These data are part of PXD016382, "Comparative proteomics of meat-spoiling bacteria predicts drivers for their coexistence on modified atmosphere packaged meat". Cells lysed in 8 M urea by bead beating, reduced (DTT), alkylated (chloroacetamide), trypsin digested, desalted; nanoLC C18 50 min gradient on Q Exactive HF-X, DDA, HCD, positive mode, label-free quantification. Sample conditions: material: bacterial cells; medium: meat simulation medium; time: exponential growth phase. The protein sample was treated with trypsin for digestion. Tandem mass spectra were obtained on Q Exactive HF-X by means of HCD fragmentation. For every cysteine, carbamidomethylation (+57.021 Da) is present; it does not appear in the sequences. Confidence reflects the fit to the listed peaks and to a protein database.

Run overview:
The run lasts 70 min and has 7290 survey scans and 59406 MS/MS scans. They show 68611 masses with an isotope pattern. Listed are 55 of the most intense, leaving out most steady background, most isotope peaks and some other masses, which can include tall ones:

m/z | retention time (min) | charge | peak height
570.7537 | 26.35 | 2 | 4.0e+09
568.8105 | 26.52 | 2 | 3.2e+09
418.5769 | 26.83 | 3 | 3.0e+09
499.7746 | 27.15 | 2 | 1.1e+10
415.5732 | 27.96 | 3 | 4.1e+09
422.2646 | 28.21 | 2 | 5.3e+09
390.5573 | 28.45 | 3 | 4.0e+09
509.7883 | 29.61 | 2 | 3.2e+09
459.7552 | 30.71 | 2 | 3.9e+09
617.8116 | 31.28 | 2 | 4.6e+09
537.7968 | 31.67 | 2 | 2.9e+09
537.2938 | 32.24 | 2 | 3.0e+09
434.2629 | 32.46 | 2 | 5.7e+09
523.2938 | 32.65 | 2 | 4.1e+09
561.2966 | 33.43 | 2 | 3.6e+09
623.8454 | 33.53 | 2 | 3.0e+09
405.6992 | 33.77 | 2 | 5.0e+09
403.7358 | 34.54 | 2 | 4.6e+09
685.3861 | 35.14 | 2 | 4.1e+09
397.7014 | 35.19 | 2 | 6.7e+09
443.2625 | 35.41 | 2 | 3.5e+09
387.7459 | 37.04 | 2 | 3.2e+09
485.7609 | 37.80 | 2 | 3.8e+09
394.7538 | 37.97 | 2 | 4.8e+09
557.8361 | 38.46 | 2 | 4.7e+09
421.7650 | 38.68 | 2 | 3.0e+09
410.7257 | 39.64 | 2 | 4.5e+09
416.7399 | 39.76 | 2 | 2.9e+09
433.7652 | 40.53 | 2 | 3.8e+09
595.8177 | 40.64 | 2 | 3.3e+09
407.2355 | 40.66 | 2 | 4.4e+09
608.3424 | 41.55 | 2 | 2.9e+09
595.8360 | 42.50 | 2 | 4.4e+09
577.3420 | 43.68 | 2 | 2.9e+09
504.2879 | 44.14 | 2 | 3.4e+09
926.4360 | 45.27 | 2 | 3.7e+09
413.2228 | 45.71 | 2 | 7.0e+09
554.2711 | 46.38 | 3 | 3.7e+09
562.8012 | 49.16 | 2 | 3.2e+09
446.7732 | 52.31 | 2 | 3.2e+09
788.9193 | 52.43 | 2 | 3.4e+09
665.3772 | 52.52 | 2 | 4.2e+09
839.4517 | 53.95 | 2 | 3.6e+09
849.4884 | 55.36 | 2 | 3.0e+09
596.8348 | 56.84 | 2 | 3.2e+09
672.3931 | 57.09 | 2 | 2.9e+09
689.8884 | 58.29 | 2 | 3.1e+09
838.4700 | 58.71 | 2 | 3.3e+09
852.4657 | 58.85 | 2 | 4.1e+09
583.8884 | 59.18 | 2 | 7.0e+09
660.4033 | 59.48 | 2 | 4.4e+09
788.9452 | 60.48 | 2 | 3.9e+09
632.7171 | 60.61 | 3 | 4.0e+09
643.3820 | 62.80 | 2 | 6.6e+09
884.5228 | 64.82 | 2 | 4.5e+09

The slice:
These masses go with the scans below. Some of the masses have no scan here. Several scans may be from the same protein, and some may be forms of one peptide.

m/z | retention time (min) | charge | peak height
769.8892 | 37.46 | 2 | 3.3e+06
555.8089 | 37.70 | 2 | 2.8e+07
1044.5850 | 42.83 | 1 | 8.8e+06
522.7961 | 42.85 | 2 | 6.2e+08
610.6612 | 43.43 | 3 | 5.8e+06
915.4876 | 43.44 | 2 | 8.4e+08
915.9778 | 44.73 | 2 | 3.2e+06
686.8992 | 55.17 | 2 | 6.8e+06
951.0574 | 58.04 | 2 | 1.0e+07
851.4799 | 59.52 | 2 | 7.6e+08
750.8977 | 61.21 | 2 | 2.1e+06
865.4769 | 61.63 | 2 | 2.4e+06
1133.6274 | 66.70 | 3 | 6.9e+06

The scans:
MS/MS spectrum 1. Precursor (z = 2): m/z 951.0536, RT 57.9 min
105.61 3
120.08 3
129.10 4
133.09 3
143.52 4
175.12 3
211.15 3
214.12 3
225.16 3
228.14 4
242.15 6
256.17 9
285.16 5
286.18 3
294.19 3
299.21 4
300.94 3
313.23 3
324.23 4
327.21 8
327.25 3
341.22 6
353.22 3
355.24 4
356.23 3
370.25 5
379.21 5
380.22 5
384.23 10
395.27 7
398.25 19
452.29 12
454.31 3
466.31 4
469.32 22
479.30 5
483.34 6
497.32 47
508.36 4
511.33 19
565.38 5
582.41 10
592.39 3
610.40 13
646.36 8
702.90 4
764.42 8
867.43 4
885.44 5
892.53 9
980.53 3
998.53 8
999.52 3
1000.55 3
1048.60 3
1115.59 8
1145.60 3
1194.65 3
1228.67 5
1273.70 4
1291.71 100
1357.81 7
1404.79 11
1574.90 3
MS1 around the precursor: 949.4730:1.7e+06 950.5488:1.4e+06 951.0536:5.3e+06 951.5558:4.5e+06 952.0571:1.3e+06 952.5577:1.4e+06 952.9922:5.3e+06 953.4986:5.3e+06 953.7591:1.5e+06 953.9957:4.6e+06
Fragment ions: {"294.19": "y2 +FK", "892.53": "y8", "1194.65": "y11 +STN", "1291.71": "y12 +P", "646.36": "y12 2+", "1404.79": "y13 +I", "702.90": "y13 2+", "1574.90": "y15 +GL", "256.17": "b3 +GVV", "327.21": "b4 +A", "384.23": "b5 +G", "497.32": "b6 +L", "610.40": "b7 +I", "1273.70": "y12-H2O", "479.30": "b6-H2O", "592.39": "b7-H2O", "129.10": "a2", "299.21": "a4", "356.23": "a5", "469.32": "a6", "582.41": "a7", "211.15": "internal IP", "228.14": "internal VAG", "242.15": "internal AGL", "324.23": "internal LIP", "341.22": "internal VAGL", "355.24": "internal AGLI", "120.08": "Imm-F"}
Matches:
1. GVVAGLIPSTNPTSTVIFK, 0.90
Source protein: Acetaldehyde dehydrogenase (BTBSAS_20015, A0A1D2LUF8)

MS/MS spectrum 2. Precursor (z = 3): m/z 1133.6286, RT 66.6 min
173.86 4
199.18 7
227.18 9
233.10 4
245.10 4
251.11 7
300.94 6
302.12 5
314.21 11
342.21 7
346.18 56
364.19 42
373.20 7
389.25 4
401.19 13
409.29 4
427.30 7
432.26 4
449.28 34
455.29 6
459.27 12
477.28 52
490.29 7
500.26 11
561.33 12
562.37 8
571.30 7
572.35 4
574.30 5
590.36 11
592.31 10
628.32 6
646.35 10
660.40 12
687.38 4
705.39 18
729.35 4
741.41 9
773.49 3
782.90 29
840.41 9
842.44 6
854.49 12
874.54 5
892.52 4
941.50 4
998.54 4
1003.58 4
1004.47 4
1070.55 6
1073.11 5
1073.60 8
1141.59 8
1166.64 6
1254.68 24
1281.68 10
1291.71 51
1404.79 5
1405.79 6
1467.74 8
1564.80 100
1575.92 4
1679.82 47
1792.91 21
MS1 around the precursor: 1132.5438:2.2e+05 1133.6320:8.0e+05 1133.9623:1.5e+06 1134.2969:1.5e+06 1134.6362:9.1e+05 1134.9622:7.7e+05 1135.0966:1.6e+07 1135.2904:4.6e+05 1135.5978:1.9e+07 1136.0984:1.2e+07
Compared with scan 1, the neutral mass is about 1497.77 Da heavier. Recurring here: that scan's y8, y12, y12 2+ and y13.
Fragment ions: {"892.52": "y8", "1291.71": "y12", "646.35": "y12 2+", "1404.79": "y13 +I", "1073.11": "y21 2+", "729.35": "b6", "842.44": "b7 +I", "1070.55": "b9 +DI", "1141.59": "b10 +A", "571.30": "b10 2+", "1254.68": "b11 +I", "941.50": "b18 2+", "590.36": "y5-NH3", "1073.60": "y21 2+ M+1", "1405.79": "y13 M+1"}
Matches:
1. DEENKIIDIAIPM[+15.9949]GVVAGLIPSTNPTSTVIFK, 0.90
Source protein: Acetaldehyde dehydrogenase (BTBSAS_20015, A0A1D2LUF8)

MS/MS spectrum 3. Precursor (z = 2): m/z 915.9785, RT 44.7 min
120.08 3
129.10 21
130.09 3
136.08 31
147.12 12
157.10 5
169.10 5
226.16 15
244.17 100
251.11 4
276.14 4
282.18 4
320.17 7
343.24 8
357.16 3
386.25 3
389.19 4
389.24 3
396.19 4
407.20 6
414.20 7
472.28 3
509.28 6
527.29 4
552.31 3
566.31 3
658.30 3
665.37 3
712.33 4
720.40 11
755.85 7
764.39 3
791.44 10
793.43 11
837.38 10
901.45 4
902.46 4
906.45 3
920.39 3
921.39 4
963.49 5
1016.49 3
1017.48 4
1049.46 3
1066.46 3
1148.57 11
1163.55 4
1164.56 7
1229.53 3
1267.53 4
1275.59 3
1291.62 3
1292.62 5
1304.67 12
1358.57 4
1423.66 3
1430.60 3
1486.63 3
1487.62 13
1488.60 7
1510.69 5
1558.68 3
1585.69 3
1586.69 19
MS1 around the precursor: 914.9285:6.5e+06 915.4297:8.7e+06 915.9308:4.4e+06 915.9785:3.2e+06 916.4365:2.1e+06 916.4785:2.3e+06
Fragment ions: {"147.12": "y1 +K", "389.24": "y3 +IE", "552.31": "y4 +Y", "720.40": "y6 +PA", "791.44": "y7 +A", "963.49": "y9 +GN[+0.9840]", "1148.57": "y11 +GQ", "1304.67": "y13 +GV", "793.43": "y16 2+ +PAI", "414.20": "b5", "527.29": "b6 +I", "129.10": "y1-H2O", "130.09": "y1-NH3", "396.19": "b5-H2O", "509.28": "b6-H2O", "566.31": "b7-H2O", "665.37": "b8-H2O", "282.18": "internal PAI", "136.08": "Imm-Y"}
Matches:
1. SGTPAIGVGQGN[+0.9840]APAYIEK, 0.98
Source protein: Acetaldehyde dehydrogenase (BTBSAS_20015, A0A1D2LUF8)

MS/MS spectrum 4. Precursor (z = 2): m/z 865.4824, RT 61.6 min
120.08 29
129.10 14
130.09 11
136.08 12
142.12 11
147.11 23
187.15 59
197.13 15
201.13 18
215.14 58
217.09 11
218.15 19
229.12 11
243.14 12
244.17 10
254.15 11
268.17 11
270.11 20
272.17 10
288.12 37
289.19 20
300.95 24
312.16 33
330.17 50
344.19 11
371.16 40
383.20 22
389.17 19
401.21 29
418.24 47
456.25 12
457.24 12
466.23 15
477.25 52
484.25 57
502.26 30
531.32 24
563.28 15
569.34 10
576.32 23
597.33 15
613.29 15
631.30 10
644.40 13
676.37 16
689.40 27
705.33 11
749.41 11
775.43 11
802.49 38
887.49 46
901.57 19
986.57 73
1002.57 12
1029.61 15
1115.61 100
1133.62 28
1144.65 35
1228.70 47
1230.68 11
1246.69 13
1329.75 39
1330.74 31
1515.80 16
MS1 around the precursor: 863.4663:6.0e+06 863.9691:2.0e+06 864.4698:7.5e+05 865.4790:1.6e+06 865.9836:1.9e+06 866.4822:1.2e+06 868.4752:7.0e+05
Fragment ions: {"147.11": "y1 +K", "218.15": "y2 +A", "289.19": "y3 +A", "418.24": "y4 +E", "531.32": "y5 +I", "644.40": "y6 +L", "887.49": "y8 +S[+27.9949]Q", "986.57": "y9 +V", "1115.61": "y10 +E", "1228.70": "y11 +L", "1329.75": "y12 +T", "1515.80": "y14 +DA", "215.14": "b2 +IT", "330.17": "b3 +D", "401.21": "b4 +A", "502.26": "b5 +T", "129.10": "y1-H2O", "130.09": "y1-NH3", "201.13": "y2-NH3", "749.41": "y14-H2O 2+", "197.13": "b2-H2O", "312.16": "b3-H2O", "383.20": "b4-H2O", "484.25": "b5-H2O", "597.33": "b6-H2O", "187.15": "a2", "217.09": "internal TD", "229.12": "internal EV", "243.14": "internal LE", "270.11": "internal TDA-H2O", "288.12": "internal TDA", "344.19": "internal TLE", "389.17": "internal TDAT", "456.25": "internal VS[+27.9949]QL", "457.24": "internal LEVS[+27.9949]"}
Matches:
1. ITDATLEVS[+27.9949]QLIEAAK, 0.90
Source protein: Acetaldehyde dehydrogenase (BTBSAS_20015, A0A1D2LUF8)

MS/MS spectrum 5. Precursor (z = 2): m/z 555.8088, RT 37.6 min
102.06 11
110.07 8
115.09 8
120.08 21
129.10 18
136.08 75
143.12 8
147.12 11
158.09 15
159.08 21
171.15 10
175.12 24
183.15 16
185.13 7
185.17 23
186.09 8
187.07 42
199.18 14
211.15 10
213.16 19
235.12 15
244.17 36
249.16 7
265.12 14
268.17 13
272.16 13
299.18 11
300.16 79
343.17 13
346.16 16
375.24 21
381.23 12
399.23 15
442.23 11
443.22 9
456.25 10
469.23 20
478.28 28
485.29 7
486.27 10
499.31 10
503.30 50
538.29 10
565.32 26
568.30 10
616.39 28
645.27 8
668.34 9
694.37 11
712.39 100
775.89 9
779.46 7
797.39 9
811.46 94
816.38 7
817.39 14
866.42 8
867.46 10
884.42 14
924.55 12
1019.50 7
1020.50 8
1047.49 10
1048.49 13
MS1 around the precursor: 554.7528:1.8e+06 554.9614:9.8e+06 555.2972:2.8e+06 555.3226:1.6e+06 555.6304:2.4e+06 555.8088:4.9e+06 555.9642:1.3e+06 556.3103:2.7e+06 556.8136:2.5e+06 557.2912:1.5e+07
Fragment ions: {"147.12": "y1 +K", "244.17": "y2 +P", "381.23": "y3 +H", "478.28": "y4 +P", "565.32": "y5 +S", "712.39": "y6 +F", "811.46": "y7 +V", "924.55": "y8 +I", "187.07": "b2 +N[+0.9840]A", "300.16": "b3 +I", "399.23": "b4 +V", "129.10": "y1-H2O", "694.37": "y6-H2O", "159.08": "a2", "272.16": "a3", "185.13": "internal AI", "185.17": "internal IV-CO", "213.16": "internal IV", "235.12": "internal PH", "469.23": "internal FSPH", "110.07": "Imm-H", "120.08": "Imm-F"}
Matches:
1. N[+0.9840]AIVFSPHPK, 0.98
Source protein: Acetaldehyde dehydrogenase (BTBSAS_20015, A0A1D2LUF8)

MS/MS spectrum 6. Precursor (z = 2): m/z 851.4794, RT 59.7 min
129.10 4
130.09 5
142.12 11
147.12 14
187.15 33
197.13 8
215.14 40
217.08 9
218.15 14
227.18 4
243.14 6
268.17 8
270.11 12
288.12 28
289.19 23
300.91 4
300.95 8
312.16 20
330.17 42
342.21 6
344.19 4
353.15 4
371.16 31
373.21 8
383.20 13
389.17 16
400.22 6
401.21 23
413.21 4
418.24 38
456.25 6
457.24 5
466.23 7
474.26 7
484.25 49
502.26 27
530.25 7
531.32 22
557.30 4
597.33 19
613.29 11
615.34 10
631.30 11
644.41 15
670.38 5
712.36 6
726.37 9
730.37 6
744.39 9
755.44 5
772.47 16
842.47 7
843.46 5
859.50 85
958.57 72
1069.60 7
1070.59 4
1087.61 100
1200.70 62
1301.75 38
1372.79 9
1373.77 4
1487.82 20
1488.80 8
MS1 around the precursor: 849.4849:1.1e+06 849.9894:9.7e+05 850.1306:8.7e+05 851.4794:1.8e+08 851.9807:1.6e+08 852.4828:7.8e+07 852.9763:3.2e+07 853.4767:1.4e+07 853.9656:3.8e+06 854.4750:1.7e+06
Against scan 4, the neutral mass is about 28.01 Da lighter. Shared peaks include that scan's b4, b5, y1, y2, y3, y4, y5 and y6. Shifted by that mass: that scan's y8 to 859.50, y9 to 958.57, y10 to 1087.61, y11 to 1200.70, y12 to 1301.75.
Fragment ions: {"147.12": "y1 +K", "218.15": "y2 +A", "289.19": "y3 +A", "418.24": "y4 +E", "531.32": "y5 +I", "644.41": "y6 +L", "772.47": "y7 +Q", "859.50": "y8 +S", "958.57": "y9 +V", "1087.61": "y10 +E", "1200.70": "y11 +L", "1301.75": "y12 +T", "1372.79": "y13 +A", "1487.82": "y14 +D", "215.14": "b2 +IT", "330.17": "b3 +D", "401.21": "b4 +A", "502.26": "b5 +T", "615.34": "b6 +L", "744.39": "b7 +E", "843.46": "b8 +V", "129.10": "y1-H2O", "130.09": "y1-NH3", "400.22": "y4-H2O", "755.44": "y7-NH3", "1069.60": "y10-H2O", "1070.59": "y10-NH3", "197.13": "b2-H2O", "312.16": "b3-H2O", "383.20": "b4-H2O", "484.25": "b5-H2O", "597.33": "b6-H2O", "726.37": "b7-H2O", "187.15": "a2", "373.21": "a4", "474.26": "a5", "842.47": "precursor-H2O 2+", "217.08": "internal TD", "227.18": "internal LI", "243.14": "internal LE", "270.11": "internal TDA-H2O", "288.12": "internal TDA", "342.21": "internal LEV", "344.19": "internal TLE", "389.17": "internal TDAT"}
Matches:
1. ITDATLEVSQLIEAAK, 0.99
Source protein: Acetaldehyde dehydrogenase (BTBSAS_20015, A0A1D2LUF8)

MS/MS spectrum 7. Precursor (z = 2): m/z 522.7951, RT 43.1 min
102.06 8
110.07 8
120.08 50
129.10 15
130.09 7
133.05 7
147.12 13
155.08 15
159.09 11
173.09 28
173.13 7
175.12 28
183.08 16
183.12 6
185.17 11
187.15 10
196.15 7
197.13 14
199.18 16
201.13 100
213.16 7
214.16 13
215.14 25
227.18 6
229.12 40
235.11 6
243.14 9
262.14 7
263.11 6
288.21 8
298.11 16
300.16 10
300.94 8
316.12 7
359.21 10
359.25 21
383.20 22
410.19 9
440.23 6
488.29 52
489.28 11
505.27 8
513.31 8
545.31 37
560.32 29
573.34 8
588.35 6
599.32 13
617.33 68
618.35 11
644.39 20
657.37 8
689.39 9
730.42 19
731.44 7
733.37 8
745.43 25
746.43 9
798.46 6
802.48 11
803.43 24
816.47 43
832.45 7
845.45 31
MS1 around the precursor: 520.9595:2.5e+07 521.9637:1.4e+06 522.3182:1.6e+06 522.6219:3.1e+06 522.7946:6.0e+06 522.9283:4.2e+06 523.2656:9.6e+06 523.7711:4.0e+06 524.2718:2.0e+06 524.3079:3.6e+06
Fragment ions: {"175.12": "y1 +R", "359.25": "y3 +IA", "488.29": "y4 +E", "545.31": "y5 +G", "644.39": "y6 +V", "745.43": "y7 +T", "816.47": "y8 +A", "229.12": "b2 +DI", "300.16": "b3 +A", "798.46": "y8-H2O", "383.20": "b4-H2O", "201.13": "a2", "102.06": "Imm-E"}
Matches:
1. DIATVGEIAR, 0.99
Source protein: Acetaldehyde dehydrogenase (BTBSAS_20015, A0A1D2LUF8)
Probably mixed in: QILTVGDAVK (2+), giving y1 147.12, y5 489.28, y6 588.35, y7 689.39, y8 802.48

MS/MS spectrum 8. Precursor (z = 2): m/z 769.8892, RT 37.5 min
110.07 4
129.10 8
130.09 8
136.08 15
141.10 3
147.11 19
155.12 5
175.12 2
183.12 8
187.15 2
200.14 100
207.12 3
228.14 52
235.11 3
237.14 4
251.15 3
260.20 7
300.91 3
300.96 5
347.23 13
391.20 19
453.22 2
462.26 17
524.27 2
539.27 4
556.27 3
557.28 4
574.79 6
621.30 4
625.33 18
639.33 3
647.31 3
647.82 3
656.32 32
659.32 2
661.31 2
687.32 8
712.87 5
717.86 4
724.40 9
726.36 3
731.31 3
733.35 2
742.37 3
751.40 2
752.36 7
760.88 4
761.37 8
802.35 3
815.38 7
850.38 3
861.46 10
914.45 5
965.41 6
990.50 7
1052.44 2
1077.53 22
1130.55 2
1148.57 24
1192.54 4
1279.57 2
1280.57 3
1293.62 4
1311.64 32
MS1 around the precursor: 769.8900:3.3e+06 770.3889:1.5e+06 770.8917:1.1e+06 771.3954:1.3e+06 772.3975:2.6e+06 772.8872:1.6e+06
Fragment ions: {"147.11": "y1 +K", "260.20": "y2 +I", "347.23": "y3 +S", "462.26": "y4 +N[+0.9840]", "625.33": "y5 +Y", "724.40": "y6 +V", "861.46": "y7 +H", "990.50": "y8 +E", "1077.53": "y9 +S", "539.27": "y9 2+", "1148.57": "y10 +A", "574.79": "y10 2+", "1311.64": "y11 +Y", "656.32": "y11 2+", "712.87": "y12 2+ +I", "228.14": "b2 +NI", "391.20": "b3 +Y", "815.38": "b7", "914.45": "b8 +V", "1192.54": "b10 +YN[+0.9840]", "1279.57": "b11 +S", "129.10": "y1-H2O", "130.09": "y1-NH3", "1293.62": "y11-H2O", "647.31": "y11-H2O 2+", "647.82": "y11-NH3 2+", "200.14": "a2", "760.88": "precursor-H2O 2+", "761.37": "precursor-NH3 2+", "207.12": "internal YA-CO", "235.11": "internal YA", "237.14": "internal HV", "453.22": "internal SEHV", "110.07": "Imm-H", "136.08": "Imm-Y", "1280.57": "b11 M+1"}
Matches:
1. NIYASEHVYN[+0.9840]SIK, 0.99
Source protein: Acetaldehyde dehydrogenase (BTBSAS_20015, A0A1D2LUF8)

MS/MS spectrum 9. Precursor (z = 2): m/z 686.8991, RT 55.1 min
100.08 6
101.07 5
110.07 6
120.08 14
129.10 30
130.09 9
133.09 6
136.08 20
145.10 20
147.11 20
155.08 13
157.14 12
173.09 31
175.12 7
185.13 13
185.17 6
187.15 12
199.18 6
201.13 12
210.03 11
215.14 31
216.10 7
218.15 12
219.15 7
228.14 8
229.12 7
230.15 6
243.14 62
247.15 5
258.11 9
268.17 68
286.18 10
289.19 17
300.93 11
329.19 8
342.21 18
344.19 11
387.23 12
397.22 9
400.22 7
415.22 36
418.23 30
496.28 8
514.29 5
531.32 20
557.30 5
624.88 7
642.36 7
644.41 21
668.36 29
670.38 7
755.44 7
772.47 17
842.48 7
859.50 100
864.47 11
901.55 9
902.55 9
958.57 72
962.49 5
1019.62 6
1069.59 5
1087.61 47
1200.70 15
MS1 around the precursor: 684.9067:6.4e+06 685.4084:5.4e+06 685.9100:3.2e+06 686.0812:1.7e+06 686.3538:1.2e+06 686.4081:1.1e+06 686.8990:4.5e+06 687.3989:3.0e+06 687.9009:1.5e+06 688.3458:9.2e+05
Against scan 6, this peptide measures about 329.16 Da lighter. Recurring here: scan 6's y4, y5, y6, y7, y8, y9, y10 and y11. Shifted by that mass: that scan's b5 to 173.09 (b2 here), b6 to 286.18 (b3 here), b7 to 415.22 (b4 here), b8 to 514.29 (b5 here).
Fragment ions: {"147.11": "y1 +K", "218.15": "y2 +A", "289.19": "y3 +A", "418.23": "y4 +E", "531.32": "y5 +I", "644.41": "y6 +L", "772.47": "y7 +Q", "859.50": "y8 +S", "958.57": "y9 +V", "1087.61": "y10 +E", "1200.70": "y11 +L", "173.09": "b2 +AT", "286.18": "b3 +L", "415.22": "b4 +E", "514.29": "b5 +V", "842.48": "b8 +SQL", "129.10": "y1-H2O", "130.09": "y1-NH3", "201.13": "y2-NH3", "400.22": "y4-H2O", "755.44": "y7-NH3", "155.08": "b2-H2O", "268.17": "b3-H2O", "496.28": "b5-H2O", "145.10": "a2", "387.23": "a4", "187.15": "internal TL-CO", "215.14": "internal TL", "216.10": "internal SQ", "229.12": "internal EV", "243.14": "internal LE", "329.19": "internal SQL", "342.21": "internal LEV", "344.19": "internal TLE", "101.07": "Imm-Q"}
Matches:
1. ATLEVSQLIEAAK, 0.99
Source protein: Acetaldehyde dehydrogenase (BTBSAS_20015, A0A1D2LUF8)

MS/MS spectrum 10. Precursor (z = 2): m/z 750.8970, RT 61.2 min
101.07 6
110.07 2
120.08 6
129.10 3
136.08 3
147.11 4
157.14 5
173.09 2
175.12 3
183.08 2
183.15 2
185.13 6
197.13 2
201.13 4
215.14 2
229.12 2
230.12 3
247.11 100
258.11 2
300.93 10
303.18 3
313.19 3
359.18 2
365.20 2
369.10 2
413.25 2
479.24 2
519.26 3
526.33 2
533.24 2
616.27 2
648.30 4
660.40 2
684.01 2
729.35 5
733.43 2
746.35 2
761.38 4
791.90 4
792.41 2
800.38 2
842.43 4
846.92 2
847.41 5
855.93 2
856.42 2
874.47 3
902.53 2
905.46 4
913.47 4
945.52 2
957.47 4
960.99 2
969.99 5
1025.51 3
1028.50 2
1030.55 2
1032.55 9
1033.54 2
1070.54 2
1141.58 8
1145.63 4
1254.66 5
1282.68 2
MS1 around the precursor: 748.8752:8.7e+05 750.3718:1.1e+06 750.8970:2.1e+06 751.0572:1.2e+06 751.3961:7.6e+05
Relative to scan 2, the neutral mass is about 1898.08 Da lighter. Shared peaks include that scan's b6, b7, b9, b10 and b11.
Fragment ions: {"247.11": "y2 +PM", "616.27": "b5", "729.35": "b6 +I", "842.43": "b7 +I", "957.47": "b8 +D", "479.24": "b8 2+", "1070.54": "b9 +I", "1141.58": "b10 +A", "1254.66": "b11 +I", "157.14": "internal IA-CO", "185.13": "internal IA", "201.13": "internal ID-CO", "229.12": "internal ID", "413.25": "internal IDIA"}
Matches:
1. DEENKIIDIAIPM, 0.99
Source protein: Acetaldehyde dehydrogenase (BTBSAS_20015, A0A1D2LUF8)

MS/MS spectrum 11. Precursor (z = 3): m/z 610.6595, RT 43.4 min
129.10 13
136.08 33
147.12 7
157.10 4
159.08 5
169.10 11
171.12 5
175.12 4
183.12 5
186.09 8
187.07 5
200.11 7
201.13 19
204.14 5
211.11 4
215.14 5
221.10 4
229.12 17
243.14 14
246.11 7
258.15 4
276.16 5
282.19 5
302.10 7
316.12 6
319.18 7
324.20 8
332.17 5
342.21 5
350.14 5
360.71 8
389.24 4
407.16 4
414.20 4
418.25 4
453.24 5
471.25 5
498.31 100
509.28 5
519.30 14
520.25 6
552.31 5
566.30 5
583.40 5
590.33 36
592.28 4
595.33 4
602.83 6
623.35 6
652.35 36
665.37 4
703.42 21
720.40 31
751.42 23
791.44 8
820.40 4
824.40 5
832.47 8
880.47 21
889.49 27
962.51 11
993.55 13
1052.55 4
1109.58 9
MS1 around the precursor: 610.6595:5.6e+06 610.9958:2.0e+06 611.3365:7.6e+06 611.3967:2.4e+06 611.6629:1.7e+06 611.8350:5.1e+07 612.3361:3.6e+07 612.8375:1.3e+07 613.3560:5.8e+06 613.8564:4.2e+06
Compared with scan 3, this peptide measures about 0.99 Da lighter. The peaks in common include that scan's b5, y1, y3, y4, y6 and y7. Shifted by that mass: that scan's y9 to 962.51.
Fragment ions: {"147.12": "y1 +K", "276.16": "y2 +E", "389.24": "y3 +I", "552.31": "y4 +Y", "623.35": "y5 +A", "720.40": "y6 +P", "360.71": "y6 2+", "791.44": "y7 +A", "962.51": "y9 +GN", "652.35": "y13 2+", "246.11": "b3 +SGT", "414.20": "b5 +PA", "129.10": "y1-H2O", "258.15": "y2-H2O", "509.28": "b6-H2O", "566.30": "b7-H2O", "665.37": "b8-H2O", "282.19": "internal PAI", "332.17": "internal PAY", "136.08": "Imm-Y"}
Matches:
1. SGTPAIGVGQGNAPAYIEK, 0.99
Source protein: Acetaldehyde dehydrogenase (BTBSAS_20015, A0A1D2LUF8)

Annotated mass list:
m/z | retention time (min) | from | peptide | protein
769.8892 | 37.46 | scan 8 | NIYASEHVYN[+0.9840]SIK | Acetaldehyde dehydrogenase (A0A1D2LUF8)
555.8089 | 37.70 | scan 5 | N[+0.9840]AIVFSPHPK | Acetaldehyde dehydrogenase (A0A1D2LUF8)
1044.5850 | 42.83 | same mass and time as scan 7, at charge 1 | DIATVGEIAR | Acetaldehyde dehydrogenase (A0A1D2LUF8)
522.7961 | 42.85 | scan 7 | DIATVGEIAR | Acetaldehyde dehydrogenase (A0A1D2LUF8)
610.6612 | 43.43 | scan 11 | SGTPAIGVGQGNAPAYIEK | Acetaldehyde dehydrogenase (A0A1D2LUF8)
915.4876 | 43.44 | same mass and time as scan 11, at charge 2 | SGTPAIGVGQGNAPAYIEK | Acetaldehyde dehydrogenase (A0A1D2LUF8)
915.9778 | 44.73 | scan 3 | SGTPAIGVGQGN[+0.9840]APAYIEK | Acetaldehyde dehydrogenase (A0A1D2LUF8)
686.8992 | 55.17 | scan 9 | ATLEVSQLIEAAK | Acetaldehyde dehydrogenase (A0A1D2LUF8)
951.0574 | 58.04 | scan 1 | GVVAGLIPSTNPTSTVIFK | Acetaldehyde dehydrogenase (A0A1D2LUF8)
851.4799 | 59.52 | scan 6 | ITDATLEVSQLIEAAK | Acetaldehyde dehydrogenase (A0A1D2LUF8)
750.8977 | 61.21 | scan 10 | DEENKIIDIAIPM | Acetaldehyde dehydrogenase (A0A1D2LUF8)
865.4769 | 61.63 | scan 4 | ITDATLEVS[+27.9949]QLIEAAK | Acetaldehyde dehydrogenase (A0A1D2LUF8)
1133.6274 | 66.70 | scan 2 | DEENKIIDIAIPM[+15.9949]GVVAGLIPSTNPTSTVIFK | Acetaldehyde dehydrogenase (A0A1D2LUF8)

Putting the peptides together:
- Scans 1, 2, 3, 4, 5, 6, 7, 8, 9, 10 and 11: 9 peptides of Acetaldehyde dehydrogenase (BTBSAS_20015, A0A1D2LUF8). These scans cover residues 4-19, 71-125, 134-143 and 207-225 of its 446 residues.